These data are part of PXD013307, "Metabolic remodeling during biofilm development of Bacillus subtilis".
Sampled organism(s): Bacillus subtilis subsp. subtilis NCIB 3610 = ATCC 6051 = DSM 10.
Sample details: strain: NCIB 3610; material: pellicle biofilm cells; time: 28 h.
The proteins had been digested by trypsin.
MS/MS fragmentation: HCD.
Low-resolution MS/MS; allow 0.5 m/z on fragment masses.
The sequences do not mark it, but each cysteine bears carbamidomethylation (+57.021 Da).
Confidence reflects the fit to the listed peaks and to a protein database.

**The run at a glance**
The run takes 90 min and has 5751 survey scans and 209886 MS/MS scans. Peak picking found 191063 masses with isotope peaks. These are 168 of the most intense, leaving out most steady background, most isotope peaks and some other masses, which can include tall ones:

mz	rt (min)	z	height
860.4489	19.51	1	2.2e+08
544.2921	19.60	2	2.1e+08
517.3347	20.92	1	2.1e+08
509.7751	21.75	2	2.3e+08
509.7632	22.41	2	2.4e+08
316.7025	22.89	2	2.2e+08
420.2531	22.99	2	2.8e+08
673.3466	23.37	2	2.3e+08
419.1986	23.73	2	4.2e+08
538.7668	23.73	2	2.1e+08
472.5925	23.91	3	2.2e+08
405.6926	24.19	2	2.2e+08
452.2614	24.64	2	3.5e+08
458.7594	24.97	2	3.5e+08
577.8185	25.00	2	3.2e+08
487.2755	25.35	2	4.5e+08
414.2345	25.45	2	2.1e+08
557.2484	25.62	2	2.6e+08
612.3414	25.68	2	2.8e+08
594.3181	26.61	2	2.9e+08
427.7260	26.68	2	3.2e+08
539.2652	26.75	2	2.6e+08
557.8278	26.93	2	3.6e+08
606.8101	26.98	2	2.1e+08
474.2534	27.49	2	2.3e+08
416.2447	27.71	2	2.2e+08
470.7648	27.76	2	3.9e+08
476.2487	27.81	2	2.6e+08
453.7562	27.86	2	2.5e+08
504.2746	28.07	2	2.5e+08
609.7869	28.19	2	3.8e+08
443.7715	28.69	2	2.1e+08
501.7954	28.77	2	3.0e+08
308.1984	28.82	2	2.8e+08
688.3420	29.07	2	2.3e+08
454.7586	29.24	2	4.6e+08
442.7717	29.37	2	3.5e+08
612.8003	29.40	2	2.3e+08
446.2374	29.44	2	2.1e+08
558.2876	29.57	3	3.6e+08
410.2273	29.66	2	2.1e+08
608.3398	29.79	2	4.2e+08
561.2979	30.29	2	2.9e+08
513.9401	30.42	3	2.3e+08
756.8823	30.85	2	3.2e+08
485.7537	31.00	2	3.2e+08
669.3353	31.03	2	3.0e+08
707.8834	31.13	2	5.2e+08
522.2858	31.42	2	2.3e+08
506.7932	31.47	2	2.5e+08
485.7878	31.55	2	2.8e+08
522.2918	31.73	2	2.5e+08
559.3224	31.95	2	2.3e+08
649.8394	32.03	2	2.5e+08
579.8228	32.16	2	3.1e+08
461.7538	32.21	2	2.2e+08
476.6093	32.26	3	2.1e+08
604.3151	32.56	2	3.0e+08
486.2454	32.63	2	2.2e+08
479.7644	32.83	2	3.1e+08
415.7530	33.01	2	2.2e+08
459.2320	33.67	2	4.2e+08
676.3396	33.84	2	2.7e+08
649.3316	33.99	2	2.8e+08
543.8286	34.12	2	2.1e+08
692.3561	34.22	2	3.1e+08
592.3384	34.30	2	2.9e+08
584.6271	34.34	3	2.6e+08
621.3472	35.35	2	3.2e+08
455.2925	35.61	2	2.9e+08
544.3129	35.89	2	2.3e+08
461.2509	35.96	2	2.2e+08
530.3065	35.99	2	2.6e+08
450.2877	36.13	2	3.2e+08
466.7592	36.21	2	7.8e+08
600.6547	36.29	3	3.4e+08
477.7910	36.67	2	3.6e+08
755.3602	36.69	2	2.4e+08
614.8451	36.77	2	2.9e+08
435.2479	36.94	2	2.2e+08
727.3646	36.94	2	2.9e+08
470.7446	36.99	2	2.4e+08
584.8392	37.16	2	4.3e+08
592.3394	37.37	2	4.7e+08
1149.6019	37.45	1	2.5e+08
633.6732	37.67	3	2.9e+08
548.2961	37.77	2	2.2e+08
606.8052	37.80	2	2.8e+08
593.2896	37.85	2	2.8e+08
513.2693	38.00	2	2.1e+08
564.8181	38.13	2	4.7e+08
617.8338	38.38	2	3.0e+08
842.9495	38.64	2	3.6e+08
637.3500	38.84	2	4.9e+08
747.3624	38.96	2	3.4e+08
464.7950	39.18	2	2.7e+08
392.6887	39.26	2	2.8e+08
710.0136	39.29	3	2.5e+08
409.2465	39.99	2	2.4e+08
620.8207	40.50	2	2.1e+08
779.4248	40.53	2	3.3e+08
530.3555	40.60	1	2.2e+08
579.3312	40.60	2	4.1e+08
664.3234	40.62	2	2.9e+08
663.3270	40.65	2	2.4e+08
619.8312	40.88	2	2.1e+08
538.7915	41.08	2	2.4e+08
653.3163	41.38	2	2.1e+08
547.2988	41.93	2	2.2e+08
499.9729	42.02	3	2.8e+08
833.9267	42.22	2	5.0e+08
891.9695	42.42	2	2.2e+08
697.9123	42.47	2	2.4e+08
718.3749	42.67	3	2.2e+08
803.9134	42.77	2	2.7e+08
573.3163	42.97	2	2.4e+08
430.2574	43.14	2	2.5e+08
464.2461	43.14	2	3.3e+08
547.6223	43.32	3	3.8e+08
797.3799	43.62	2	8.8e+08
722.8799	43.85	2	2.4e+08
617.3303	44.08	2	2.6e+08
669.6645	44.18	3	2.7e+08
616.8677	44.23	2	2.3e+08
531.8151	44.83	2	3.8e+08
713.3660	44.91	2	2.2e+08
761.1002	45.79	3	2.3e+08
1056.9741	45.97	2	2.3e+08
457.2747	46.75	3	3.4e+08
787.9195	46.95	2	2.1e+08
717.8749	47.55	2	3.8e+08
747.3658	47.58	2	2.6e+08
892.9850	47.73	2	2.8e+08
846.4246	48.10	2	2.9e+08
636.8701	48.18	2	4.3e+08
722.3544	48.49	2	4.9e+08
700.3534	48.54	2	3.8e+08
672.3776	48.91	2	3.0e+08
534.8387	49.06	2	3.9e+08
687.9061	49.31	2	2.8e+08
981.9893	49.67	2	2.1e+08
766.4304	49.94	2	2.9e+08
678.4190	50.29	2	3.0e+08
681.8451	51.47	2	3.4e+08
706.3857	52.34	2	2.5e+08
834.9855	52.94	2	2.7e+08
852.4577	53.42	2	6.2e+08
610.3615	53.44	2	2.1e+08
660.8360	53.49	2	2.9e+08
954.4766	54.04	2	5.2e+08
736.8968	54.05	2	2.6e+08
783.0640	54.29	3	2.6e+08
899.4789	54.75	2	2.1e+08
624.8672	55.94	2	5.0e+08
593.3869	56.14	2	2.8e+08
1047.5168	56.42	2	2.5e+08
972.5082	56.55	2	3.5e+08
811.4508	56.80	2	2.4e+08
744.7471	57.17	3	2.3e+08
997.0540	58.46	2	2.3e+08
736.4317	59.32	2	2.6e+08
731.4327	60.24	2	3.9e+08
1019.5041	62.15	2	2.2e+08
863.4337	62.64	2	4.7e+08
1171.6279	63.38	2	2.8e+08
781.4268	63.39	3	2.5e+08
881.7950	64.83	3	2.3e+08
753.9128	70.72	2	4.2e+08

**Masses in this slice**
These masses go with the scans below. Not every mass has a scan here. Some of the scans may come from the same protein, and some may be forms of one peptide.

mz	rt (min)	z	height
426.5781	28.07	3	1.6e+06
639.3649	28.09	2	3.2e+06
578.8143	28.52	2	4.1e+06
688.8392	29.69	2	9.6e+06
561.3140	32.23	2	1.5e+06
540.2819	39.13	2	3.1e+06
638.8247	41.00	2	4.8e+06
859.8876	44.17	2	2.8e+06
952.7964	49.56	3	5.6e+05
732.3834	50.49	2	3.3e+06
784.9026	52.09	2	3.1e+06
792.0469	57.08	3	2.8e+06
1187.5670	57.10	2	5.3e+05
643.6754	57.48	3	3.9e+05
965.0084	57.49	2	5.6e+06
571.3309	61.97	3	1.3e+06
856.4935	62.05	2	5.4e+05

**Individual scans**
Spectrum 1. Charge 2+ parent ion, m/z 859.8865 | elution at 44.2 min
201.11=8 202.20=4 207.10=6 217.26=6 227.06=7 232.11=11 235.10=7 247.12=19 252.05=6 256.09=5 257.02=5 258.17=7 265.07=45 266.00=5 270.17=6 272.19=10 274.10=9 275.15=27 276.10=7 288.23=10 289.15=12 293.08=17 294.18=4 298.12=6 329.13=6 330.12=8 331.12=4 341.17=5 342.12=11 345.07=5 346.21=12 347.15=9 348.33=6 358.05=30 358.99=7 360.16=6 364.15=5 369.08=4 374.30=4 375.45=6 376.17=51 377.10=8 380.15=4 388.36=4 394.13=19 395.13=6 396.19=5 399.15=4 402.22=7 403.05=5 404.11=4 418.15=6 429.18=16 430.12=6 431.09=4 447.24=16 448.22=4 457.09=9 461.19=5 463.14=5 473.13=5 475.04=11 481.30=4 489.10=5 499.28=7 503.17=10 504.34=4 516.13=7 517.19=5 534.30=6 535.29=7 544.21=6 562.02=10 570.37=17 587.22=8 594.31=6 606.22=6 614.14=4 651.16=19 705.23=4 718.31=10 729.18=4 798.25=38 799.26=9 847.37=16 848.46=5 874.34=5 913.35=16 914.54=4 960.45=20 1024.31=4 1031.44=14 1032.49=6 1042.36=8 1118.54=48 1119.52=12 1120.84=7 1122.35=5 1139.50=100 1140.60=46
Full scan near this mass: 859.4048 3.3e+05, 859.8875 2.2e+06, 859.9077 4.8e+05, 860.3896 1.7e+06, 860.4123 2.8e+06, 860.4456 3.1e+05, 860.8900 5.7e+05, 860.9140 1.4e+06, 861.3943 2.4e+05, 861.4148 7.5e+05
Top hit: EYTVSPEDFGFTNGR
Probability: 99%
Assignments: y(2) (232.11); a(2) (265.07); b(2)-H2O (275.15); b(2) (293.08); y(3)-NH3 (329.13); y(3) (346.21); b(3)-H2O (376.17); b(3)-H2O isotope (377.10); b(3) (394.13); b(3) isotope (395.13); y(4)-H2O (429.18); y(4) (447.24); y(4) isotope (448.22); y(8)++ (457.09); y(10)++ (570.37); y(5) (594.31); y(6) (651.16); y(7) (798.25); y(7) isotope (799.26); y(8) (913.35); y(8) isotope (914.54); y(9) (1042.36); y(10) (1139.50); y(10) isotope (1140.60)

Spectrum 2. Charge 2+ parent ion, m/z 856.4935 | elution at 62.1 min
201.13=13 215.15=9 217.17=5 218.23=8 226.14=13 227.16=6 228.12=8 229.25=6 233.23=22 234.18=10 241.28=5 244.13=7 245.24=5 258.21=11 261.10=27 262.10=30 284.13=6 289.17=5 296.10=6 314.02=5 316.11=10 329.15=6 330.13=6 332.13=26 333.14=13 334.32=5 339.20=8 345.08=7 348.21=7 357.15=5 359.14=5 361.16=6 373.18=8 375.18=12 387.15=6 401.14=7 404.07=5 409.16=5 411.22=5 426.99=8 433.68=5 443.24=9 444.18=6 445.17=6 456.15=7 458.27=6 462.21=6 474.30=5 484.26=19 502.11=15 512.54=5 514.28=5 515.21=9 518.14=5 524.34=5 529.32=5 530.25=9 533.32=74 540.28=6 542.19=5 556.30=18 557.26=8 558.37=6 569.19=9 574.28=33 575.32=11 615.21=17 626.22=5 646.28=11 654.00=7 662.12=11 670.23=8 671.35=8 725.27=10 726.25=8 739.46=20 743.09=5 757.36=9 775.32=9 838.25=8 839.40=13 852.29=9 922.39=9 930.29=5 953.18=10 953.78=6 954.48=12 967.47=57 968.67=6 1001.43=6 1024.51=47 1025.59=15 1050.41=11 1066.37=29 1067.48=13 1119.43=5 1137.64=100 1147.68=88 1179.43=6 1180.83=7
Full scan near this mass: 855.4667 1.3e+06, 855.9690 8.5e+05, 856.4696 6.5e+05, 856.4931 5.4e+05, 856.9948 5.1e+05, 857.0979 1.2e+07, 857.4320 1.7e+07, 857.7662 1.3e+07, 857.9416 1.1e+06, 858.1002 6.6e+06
Top hit: TVFNLLGPLSNPLQAK
Probability: 99%
Assignments: b(2) (201.13); y(2) (218.23); y(3)-NH3 (329.15); b(3)-H2O (330.13); b(3) (348.21); b(4) (462.21); y(9)++ (484.26); y(5) (556.30); b(5) (575.32); y(6) or b(6)-H2O (670.23); b(6)-NH3 (671.35); y(7) (757.36); y(9) (967.47); y(10) (1024.51); y(10) isotope (1025.59); y(11) (1137.64)

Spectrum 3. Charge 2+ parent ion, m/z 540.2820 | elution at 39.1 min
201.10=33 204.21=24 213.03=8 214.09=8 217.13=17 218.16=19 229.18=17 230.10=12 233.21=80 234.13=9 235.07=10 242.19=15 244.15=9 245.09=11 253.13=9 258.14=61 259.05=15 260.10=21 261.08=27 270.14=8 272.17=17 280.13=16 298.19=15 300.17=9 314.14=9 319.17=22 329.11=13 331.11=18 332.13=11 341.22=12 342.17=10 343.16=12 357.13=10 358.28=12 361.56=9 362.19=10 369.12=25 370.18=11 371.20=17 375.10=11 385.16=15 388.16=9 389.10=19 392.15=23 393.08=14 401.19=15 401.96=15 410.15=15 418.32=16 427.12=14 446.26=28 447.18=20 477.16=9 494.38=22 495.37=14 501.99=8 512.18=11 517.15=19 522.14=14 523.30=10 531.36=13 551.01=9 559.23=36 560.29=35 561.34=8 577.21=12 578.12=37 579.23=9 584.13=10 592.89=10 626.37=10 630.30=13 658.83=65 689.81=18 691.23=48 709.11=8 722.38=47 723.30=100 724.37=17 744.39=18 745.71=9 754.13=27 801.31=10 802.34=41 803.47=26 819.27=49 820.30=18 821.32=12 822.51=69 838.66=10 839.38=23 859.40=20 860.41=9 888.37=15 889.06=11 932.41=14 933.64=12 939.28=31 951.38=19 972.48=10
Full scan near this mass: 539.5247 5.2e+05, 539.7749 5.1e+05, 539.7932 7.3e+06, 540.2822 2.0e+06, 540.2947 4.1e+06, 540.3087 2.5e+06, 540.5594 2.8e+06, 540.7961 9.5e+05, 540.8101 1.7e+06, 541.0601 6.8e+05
Top hit: FLQLCVDGK
Probability: 99%
Assignments: a(2) (233.21); b(2) (261.08); y(3) (319.17); b(3)-H2O (371.20); b(3) (389.10); precursor-H2O++ (531.36); y(5) (578.12); y(5) isotope (579.23); y(6) (691.23); y(7)-H2O (801.31); y(7) (819.27); y(7) isotope (820.30); y(8) (932.41)

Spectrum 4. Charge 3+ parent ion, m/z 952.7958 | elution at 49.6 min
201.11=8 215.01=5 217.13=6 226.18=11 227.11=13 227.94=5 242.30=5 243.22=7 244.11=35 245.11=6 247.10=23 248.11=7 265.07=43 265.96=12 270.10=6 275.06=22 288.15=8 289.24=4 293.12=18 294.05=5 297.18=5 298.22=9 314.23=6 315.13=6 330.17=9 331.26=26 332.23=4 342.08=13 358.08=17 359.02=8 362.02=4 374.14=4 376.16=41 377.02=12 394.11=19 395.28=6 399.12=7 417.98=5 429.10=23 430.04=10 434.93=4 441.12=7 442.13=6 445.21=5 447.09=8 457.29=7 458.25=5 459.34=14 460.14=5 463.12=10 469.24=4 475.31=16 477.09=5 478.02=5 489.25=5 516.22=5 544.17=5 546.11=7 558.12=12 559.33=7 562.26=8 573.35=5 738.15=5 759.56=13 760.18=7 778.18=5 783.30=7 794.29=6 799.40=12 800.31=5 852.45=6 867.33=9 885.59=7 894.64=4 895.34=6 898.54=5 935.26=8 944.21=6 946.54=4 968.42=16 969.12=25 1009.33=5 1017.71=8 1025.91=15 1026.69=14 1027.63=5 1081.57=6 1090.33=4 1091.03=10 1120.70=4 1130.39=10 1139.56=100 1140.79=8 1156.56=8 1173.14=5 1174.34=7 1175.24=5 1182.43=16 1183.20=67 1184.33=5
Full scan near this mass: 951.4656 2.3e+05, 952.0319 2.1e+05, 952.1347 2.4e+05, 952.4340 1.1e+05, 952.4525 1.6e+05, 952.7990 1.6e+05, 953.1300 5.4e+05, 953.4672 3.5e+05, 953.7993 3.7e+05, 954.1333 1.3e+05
Relative to scan 1, the neutral mass is about 1137.61 Da heavier. Shared peaks include that scan's b(2) and b(3). Moved by the same mass, divided by the ion's charge: that scan's y(8)++ to 1025.91 (y(18)++ here).
Top hit: EYTVSPEDFGFTNGRLEDLQVQSPK
Probability: 99%
Assignments: y(2)-H2O (226.18); y(2)-NH3 (227.11); y(2) (244.11); b(4)++ (247.10); a(2) (265.07); b(2)-H2O (275.06); b(2) (293.12); y(3) (331.26); b(3)-H2O (376.16); b(3)-H2O isotope (377.02); b(3) (394.11); b(3) isotope (395.28); y(4) (459.34); y(4) isotope (460.14); b(5)-H2O (562.26); y(7) (799.40); y(7) isotope (800.31); y(17)++ (968.42); y(18)++ (1025.91); y(19)++ (1091.03); y(10) (1156.56); y(21)++ (1182.43)

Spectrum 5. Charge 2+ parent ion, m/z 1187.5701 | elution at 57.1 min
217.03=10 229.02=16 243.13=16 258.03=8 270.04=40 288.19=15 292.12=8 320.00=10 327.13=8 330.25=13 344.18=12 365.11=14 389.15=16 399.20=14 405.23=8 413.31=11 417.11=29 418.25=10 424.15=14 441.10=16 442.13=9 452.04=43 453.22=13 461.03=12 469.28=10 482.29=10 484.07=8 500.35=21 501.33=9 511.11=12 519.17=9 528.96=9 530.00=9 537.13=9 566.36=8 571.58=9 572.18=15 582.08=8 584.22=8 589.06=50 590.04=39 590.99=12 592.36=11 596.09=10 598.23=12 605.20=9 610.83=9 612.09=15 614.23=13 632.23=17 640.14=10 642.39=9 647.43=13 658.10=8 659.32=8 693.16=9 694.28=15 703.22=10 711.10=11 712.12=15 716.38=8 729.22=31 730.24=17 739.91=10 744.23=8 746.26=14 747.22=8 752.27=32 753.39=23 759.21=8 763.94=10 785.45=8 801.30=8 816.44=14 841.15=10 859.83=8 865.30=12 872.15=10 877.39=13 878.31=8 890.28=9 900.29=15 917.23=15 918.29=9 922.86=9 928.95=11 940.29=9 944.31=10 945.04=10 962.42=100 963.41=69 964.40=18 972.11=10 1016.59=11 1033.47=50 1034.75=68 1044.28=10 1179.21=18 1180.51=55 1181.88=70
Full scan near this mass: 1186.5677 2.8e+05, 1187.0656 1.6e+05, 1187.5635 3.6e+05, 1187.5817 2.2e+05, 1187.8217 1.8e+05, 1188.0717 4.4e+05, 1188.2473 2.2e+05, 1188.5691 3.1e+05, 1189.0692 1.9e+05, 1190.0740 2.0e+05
Top hit: SSIETNNMGFLFAPLYHSSMK
Probability: 99%
Assignments: b(3)-H2O (270.04); b(3) (288.19); y(3) (365.11); a(4) (389.15); b(4)-H2O (399.20); b(4) (417.11); b(4) isotope (418.25); y(4) (452.04); y(4) isotope (453.22); y(5)-NH3 (572.18); y(5) (589.06); b(6)-H2O (614.23); b(6) (632.23); y(11)++ (647.43); b(7)-NH3 (729.22); b(7)-NH3 isotope (730.24); b(7) (746.26); b(7) isotope (747.22); y(6) (752.27); y(7) (865.30); b(8) (877.39); b(8) isotope (878.31); b(9)-NH3 (917.23); b(9)-NH3 isotope (918.29); y(16)++ (928.95); y(8) (962.42); y(8) isotope (963.41); y(9) (1033.47); y(10) (1180.51)

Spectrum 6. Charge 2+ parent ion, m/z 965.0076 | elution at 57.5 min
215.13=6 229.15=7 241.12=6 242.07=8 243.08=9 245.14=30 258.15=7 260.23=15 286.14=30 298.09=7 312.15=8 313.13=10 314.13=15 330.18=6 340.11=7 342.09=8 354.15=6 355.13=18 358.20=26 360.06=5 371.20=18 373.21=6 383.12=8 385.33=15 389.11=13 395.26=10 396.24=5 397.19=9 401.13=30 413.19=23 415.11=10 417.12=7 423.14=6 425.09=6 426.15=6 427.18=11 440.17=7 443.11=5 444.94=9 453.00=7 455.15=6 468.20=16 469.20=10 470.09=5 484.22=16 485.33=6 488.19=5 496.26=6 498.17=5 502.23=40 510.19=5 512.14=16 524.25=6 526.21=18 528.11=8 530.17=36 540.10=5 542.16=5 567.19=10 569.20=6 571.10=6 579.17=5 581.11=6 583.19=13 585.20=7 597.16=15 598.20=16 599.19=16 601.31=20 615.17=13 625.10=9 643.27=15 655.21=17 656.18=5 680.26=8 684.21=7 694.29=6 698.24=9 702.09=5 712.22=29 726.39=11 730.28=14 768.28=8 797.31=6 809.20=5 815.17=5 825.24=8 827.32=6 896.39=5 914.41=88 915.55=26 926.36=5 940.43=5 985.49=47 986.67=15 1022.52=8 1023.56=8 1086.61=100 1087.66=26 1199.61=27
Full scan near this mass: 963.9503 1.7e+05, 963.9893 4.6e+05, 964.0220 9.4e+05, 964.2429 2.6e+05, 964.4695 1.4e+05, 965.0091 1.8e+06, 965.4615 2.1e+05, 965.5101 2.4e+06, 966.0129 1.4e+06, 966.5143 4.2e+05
Top hit: DGLDELSITAPTDVIELK
Probability: 99%
Assignments: y(2)-H2O (242.07); y(2)-NH3 (243.08); a(3) (258.15); y(2) (260.23); b(3) (286.14); y(3)-H2O (371.20); b(4)-H2O (383.12); y(3) (389.11); b(4) (401.13); y(4)-H2O or y(9)-H2O++ (484.22); y(4) (502.23); b(5)-H2O (512.14); b(5) (530.17); y(5) (601.31); a(6) (615.17); b(6) (643.27); b(7)-H2O (712.22); b(7) (730.28); y(8)-H2O (896.39); y(8) (914.41); y(8) isotope (915.55); b(9)-H2O (926.36); y(9) (985.49); y(9) isotope (986.67); y(10) (1086.61); y(10) isotope (1087.66); y(11) (1199.61)

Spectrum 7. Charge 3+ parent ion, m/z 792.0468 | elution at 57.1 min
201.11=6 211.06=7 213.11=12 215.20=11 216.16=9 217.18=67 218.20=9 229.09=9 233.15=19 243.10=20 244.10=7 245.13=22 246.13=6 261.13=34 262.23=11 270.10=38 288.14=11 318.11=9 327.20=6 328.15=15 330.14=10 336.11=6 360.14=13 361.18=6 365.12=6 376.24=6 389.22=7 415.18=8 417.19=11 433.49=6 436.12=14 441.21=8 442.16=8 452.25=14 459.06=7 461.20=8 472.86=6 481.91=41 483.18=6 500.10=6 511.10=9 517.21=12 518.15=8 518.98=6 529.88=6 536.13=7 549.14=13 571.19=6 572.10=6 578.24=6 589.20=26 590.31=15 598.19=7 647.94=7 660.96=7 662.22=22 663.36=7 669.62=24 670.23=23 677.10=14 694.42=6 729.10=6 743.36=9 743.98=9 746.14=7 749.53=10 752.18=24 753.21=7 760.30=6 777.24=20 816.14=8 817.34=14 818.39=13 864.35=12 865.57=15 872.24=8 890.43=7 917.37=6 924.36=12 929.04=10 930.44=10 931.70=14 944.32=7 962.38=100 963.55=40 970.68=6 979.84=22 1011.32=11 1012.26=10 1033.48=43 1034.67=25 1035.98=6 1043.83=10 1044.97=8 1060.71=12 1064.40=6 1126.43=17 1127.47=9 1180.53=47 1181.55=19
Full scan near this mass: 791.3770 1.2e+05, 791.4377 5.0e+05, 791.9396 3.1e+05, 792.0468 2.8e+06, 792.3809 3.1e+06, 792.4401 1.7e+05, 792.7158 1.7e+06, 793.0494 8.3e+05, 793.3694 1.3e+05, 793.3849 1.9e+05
Same neutral mass as scan 5, in a different charge state and at about the same time. The peaks in common include that scan's y(3), y(4), y(5), y(6), y(8), y(9), y(10) and y(16)++.
Top hit: SSIETNNMGFLFAPLYHSSMK
Probability: 99%
Assignments: b(3)-H2O (270.10); b(3) (288.14); y(3) (365.12); b(4) (417.19); y(4) (452.25); y(8)++ (481.91); y(9)++ (517.21); y(5)-H2O (571.19); y(5) (589.20); b(12)-H2O++ (662.22); y(13)++ (749.53); y(6) (752.18); y(6) isotope (753.21); b(9)-NH3 (917.37); y(16)++ (929.04); y(8) (962.38); y(8) isotope (963.55); y(9) (1033.48); y(9) isotope (1034.67); y(18)++ (1043.83); b(10)-NH3 (1064.40); y(10) (1180.53); y(10) isotope (1181.55)

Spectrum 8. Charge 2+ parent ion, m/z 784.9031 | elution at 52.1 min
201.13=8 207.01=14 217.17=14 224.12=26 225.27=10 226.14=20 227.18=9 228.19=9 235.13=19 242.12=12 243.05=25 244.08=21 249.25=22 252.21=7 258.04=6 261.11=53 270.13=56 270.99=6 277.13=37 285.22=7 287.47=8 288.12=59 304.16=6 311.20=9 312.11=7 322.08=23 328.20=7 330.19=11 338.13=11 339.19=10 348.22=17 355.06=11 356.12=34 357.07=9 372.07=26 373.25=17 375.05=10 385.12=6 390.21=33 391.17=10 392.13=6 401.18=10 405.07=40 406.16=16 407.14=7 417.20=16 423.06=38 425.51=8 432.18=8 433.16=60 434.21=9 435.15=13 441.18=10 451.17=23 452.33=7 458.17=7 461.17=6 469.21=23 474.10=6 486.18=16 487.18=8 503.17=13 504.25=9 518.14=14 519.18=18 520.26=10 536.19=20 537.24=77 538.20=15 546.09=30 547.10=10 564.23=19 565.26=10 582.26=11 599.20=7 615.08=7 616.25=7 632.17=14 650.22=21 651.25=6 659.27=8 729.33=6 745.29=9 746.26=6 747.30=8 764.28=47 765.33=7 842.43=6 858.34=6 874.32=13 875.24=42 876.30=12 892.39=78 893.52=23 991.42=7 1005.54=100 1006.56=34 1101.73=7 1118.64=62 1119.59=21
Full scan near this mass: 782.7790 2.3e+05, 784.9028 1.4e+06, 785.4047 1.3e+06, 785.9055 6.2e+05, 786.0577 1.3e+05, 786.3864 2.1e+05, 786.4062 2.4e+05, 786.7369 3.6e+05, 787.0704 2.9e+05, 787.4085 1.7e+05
Top hit: ESAYLIQNIFENK
Probability: 99%
Assignments: b(2) (217.17); y(2)-H2O (243.05); y(2) (261.11); b(3)-H2O (270.13); b(3) (288.12); y(3) (390.21); y(3) isotope (391.17); b(4)-H2O (433.16); b(4)-H2O isotope (434.21); b(4) (451.17); b(4) isotope (452.33); a(5) (536.19); y(4) (537.24); y(4) isotope (538.20); b(5) (564.23); y(5) (650.22); y(5) isotope (651.25); b(6)-H2O (659.27); y(6)-NH3 (747.30); y(6) (764.28); y(6) isotope (765.33); y(7) (892.39); y(7) isotope (893.52); y(8) (1005.54); y(8) isotope (1006.56); y(9) (1118.64); y(9) isotope (1119.59)

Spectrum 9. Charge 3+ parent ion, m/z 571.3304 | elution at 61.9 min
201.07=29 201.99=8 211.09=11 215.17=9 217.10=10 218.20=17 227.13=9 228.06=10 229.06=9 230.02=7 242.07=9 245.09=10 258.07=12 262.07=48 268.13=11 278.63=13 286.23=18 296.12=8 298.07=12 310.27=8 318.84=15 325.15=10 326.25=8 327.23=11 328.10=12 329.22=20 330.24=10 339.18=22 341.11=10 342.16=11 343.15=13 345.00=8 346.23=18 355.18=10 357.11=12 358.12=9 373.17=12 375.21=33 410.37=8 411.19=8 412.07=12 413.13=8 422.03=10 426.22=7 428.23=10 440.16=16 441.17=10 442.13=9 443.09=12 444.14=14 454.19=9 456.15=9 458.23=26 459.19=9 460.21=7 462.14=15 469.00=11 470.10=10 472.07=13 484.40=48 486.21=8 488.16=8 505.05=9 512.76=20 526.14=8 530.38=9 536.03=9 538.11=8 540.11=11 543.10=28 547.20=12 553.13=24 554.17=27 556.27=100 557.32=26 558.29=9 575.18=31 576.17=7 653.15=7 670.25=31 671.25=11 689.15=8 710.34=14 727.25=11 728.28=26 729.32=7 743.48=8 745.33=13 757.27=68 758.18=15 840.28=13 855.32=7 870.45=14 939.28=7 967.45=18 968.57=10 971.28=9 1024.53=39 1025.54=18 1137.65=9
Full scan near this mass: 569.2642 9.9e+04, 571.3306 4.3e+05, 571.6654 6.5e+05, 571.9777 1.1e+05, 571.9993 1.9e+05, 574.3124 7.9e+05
Same neutral mass as scan 2, in a different charge state and at about the same time. The peaks in common include scan 2's b(5), y(2), y(5), y(7), y(9), y(9)++, y(10) and y(11).
Top hit: TVFNLLGPLSNPLQAK
Probability: 99%
Assignments: b(2) (201.07); y(2) (218.20); y(3)-H2O (328.10); y(3) (346.23); b(4)-H2O (444.14); b(4) (462.14); y(9)++ (484.40); y(10)++ or b(10)-H2O++ (512.76); y(5) (556.27); y(5) isotope (557.32); b(5) (575.18); b(5) isotope (576.17); y(6)-NH3 (653.15); y(6) (670.25); y(6) isotope (671.25); b(7) (745.33); y(7) (757.27); y(7) isotope (758.18); y(8) (870.45); y(9) (967.45); y(9) isotope (968.57); y(10) (1024.53); y(10) isotope (1025.54); y(11) (1137.65)

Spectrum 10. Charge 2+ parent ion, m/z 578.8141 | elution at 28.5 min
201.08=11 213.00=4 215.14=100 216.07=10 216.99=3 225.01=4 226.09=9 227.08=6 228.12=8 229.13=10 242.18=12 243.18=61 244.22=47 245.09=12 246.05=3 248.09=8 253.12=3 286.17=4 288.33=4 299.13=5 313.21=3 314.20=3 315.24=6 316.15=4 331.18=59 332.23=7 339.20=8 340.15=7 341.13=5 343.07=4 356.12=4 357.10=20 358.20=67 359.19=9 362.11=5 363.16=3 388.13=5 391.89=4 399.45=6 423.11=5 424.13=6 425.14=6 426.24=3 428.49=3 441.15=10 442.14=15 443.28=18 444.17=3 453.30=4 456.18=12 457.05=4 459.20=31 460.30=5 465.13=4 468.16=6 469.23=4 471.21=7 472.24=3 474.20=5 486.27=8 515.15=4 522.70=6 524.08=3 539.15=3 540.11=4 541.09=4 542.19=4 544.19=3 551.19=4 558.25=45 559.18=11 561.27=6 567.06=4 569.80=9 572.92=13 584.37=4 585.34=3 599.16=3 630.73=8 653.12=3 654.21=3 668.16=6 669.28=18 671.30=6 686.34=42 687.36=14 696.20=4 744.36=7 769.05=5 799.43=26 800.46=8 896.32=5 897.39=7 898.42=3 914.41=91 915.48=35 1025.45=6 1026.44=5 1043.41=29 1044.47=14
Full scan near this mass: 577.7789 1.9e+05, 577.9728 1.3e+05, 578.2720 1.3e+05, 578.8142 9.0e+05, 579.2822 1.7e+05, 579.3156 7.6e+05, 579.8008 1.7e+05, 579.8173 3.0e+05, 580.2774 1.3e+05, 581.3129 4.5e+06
Against scan 4, this peptide measures about 1699.75 Da lighter. Shared peaks include that scan's y(3), y(4) and y(7).
Top hit: LEDLQVQSPK
Probability: 99%
Assignments: a(2) (215.14); b(2)-H2O (225.01); y(2)-H2O (226.09); b(2) (243.18); y(3) (331.18); b(3) (358.20); b(3) isotope (359.19); y(4)-H2O (441.15); y(4)-NH3 (442.14); a(4) (443.28); y(4) (459.20); y(4) isotope (460.30); b(4) (471.21); y(5) (558.25); y(5) isotope (559.18); precursor-H2O++ (569.80); y(6)-NH3 (669.28); y(6) (686.34); y(6) isotope (687.36); y(7) (799.43); y(7) isotope (800.46); y(8)-NH3 (897.39); y(8)-NH3 isotope (898.42); y(8) (914.41); y(8) isotope (915.48); y(9)-H2O (1025.45); y(9) (1043.41); y(9) isotope (1044.47)

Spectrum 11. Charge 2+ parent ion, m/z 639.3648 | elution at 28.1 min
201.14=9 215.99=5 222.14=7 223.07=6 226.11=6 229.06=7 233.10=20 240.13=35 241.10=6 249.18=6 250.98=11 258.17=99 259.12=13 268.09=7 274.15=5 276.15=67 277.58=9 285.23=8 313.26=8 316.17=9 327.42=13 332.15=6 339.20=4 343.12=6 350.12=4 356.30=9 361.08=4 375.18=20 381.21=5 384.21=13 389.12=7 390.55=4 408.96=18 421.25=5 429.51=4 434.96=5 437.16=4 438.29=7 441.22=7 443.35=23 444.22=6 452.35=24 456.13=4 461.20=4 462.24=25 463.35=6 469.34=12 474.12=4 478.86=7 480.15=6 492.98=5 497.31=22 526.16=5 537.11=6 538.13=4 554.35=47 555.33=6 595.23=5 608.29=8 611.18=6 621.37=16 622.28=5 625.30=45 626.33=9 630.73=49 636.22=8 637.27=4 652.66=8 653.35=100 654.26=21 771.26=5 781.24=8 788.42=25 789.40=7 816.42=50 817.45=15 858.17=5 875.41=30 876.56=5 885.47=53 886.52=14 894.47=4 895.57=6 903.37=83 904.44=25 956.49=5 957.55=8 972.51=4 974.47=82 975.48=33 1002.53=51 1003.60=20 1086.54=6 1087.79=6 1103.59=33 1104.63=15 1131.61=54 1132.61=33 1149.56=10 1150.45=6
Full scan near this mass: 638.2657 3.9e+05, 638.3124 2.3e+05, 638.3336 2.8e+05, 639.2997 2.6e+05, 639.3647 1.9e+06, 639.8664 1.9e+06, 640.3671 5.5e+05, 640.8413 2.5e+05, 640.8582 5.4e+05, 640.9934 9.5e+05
Top hit: RQVIGVYSVEK
Probability: 99%
Assignments: y(2)-H2O (258.17); b(2)-NH3 (268.09); y(2) (276.15); b(2) (285.23); b(6)++ (327.42); a(3) (356.30); y(3) (375.18); b(3) (384.21); b(7)++ (408.96); b(8)++ (452.35); y(4) (462.24); y(4) isotope (463.35); a(4) (469.34); b(4) (497.31); b(5) (554.35); b(5) isotope (555.33); y(5)-NH3 (608.29); y(5) (625.30); y(5) isotope (626.33); precursor-H2O++ (630.73); b(6) (653.35); b(6) isotope (654.26); a(7) (788.42); b(7) (816.42); b(7) isotope (817.45); b(8)-H2O (885.47); b(8)-H2O isotope (886.52); y(8) (894.47); b(8) (903.37); b(8) isotope (904.44); b(9) (1002.53); b(9) isotope (1003.60); b(10) (1131.61); b(10) isotope (1132.61)

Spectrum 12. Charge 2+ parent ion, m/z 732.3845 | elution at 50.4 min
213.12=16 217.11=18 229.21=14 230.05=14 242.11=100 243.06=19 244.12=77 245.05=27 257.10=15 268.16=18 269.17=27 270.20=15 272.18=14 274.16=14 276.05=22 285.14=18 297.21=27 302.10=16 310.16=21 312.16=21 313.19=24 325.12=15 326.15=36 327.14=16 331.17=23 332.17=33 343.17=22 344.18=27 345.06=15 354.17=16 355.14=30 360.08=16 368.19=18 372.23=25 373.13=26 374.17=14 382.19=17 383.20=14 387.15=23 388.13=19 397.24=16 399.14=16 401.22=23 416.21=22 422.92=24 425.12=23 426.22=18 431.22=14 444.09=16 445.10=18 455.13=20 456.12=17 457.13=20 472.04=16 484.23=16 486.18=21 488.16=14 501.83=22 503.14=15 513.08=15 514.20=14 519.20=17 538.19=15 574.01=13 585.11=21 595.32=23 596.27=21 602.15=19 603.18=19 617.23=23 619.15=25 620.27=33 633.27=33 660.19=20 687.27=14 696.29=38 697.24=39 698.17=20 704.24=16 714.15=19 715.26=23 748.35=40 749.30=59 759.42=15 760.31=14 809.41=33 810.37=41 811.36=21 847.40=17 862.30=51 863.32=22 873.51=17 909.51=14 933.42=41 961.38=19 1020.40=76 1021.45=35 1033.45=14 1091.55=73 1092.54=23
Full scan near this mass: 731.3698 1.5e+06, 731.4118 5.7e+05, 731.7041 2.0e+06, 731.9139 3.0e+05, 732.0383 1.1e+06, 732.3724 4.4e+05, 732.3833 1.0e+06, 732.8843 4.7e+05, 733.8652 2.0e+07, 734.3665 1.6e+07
Top hit: AGLMASALETFQPK
Probability: 99%
Assignments: b(3) (242.11); y(2) (244.12); y(3)-H2O (354.17); b(4)-H2O (355.14); y(3) (372.23); b(4) (373.13); a(5) (416.21); b(5) (444.09); y(4) (519.20); b(7) (602.15); y(5) (620.27); y(13)++ or b(8)-H2O (697.24); b(8) (715.26); y(6) (749.30); y(7) (862.30); y(7) isotope (863.32); y(8) (933.42); y(9) (1020.40); y(9) isotope (1021.45); y(10) (1091.55)

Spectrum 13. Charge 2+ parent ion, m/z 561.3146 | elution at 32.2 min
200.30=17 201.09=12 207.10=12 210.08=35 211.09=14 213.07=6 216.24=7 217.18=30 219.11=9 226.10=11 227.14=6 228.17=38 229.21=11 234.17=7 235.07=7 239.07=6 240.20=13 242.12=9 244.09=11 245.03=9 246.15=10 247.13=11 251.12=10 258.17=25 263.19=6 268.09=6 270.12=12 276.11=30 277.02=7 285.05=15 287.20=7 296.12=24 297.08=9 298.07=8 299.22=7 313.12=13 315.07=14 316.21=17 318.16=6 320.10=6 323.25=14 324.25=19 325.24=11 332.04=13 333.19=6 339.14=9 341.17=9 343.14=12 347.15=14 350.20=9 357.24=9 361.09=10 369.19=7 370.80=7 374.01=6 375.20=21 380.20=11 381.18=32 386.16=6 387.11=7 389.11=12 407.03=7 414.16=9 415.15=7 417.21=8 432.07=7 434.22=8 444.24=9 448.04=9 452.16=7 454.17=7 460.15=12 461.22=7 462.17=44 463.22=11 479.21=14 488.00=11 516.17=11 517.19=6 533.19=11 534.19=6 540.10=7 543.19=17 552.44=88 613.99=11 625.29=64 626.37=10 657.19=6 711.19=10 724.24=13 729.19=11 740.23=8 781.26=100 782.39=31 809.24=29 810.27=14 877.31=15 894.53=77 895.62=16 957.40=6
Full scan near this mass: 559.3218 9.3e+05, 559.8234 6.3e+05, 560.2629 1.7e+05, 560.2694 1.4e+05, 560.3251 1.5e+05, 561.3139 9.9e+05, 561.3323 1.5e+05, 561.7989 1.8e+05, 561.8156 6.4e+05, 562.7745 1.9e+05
Relative to scan 11, this peptide measures about 156.10 Da lighter. Shared peaks include that scan's y(2), y(3), y(4), y(5) and y(8). Moved by the same mass: that scan's b(3) to 228.17 (b(2) here), b(4) to 341.17 (b(3) here).
Top hit: QVIGVYSVEK
Probability: 99%
Assignments: b(2)-H2O (210.08); b(2) (228.17); y(2) (276.11); a(3) or y(5)++ (313.12); b(3)-H2O (323.25); b(3)-NH3 (324.25); b(3) (341.17); y(3) (375.20); b(4)-H2O (380.20); b(4)-NH3 (381.18); y(4)-H2O (444.24); y(4) (462.17); y(4) isotope (463.22); b(5)-H2O (479.21); precursor-H2O++ (552.44); y(5) (625.29); y(5) isotope (626.37); y(6) (724.24); y(7) (781.26); y(7) isotope (782.39); y(8) (894.53); y(8) isotope (895.62); b(9)-H2O (957.40)

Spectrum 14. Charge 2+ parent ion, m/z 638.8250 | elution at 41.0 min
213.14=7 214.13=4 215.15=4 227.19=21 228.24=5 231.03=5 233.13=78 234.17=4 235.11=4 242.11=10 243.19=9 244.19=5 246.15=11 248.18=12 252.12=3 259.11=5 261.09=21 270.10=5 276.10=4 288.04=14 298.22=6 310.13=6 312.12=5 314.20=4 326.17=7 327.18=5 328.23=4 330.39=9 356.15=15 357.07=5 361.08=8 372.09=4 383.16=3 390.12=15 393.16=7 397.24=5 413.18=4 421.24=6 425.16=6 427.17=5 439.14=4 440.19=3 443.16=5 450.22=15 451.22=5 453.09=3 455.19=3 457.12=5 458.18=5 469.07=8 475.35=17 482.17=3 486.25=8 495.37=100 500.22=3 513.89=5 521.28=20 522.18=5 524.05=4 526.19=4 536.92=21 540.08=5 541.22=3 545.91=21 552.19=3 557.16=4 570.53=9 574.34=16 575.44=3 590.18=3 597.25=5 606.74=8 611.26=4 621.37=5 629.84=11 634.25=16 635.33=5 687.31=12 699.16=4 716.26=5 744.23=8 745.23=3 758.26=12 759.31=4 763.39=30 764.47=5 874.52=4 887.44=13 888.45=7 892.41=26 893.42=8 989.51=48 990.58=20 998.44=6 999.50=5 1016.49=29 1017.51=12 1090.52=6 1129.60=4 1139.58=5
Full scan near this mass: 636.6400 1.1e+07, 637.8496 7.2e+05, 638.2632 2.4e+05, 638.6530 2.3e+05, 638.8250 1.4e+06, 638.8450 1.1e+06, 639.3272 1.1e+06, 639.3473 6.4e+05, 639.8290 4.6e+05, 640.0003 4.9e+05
Top hit: GETPEELAGFVK
Probability: 99%
Assignments: y(2) (246.15); b(3)-H2O (270.10); b(3) (288.04); y(3) (393.16); y(4) (450.22); y(4) isotope (451.22); a(5) or y(9)-H2O++ (486.25); y(9)++ (495.37); y(5) (521.28); y(5) isotope (522.18); y(10)-H2O++ (536.92); y(10)++ (545.91); precursor-H2O++ (629.84); y(6) (634.25); y(6) isotope (635.33); y(7) (763.39); y(7) isotope (764.47); y(8) (892.41); y(8) isotope (893.42); y(9) (989.51); y(9) isotope (990.58); y(10) (1090.52)

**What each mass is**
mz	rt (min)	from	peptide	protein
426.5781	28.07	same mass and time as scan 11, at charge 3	RQVIGVYSVEK	trpD
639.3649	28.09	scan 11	RQVIGVYSVEK	trpD
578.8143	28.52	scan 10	LEDLQVQSPK	trpD
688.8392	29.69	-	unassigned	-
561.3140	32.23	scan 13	QVIGVYSVEK	trpD
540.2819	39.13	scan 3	FLQLCVDGK	trpD
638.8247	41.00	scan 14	GETPEELAGFVK	trpD
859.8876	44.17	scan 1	EYTVSPEDFGFTNGR	trpD
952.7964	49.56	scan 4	EYTVSPEDFGFTNGRLEDLQVQSPK	trpD
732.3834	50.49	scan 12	AGLMASALETFQPK	trpD
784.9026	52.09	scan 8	ESAYLIQNIFENK	trpD
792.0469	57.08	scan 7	SSIETNNMGFLFAPLYHSSMK	trpD
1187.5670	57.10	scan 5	SSIETNNMGFLFAPLYHSSMK	trpD
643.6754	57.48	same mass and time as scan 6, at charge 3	DGLDELSITAPTDVIELK	trpD
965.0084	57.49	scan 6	DGLDELSITAPTDVIELK	trpD
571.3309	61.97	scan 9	TVFNLLGPLSNPLQAK	trpD
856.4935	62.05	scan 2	TVFNLLGPLSNPLQAK	trpD

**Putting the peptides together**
- Scans 1, 2, 3, 4, 5, 6, 7, 8, 9, 10, 11, 12, 13 and 14: 12 peptides of Anthranilate phosphoribosyltransferase (trpD, P03947). These scans cover residues 4-12, 47-58, 138-158, 171-211, 220-237 and 243-280 of its 338 residues.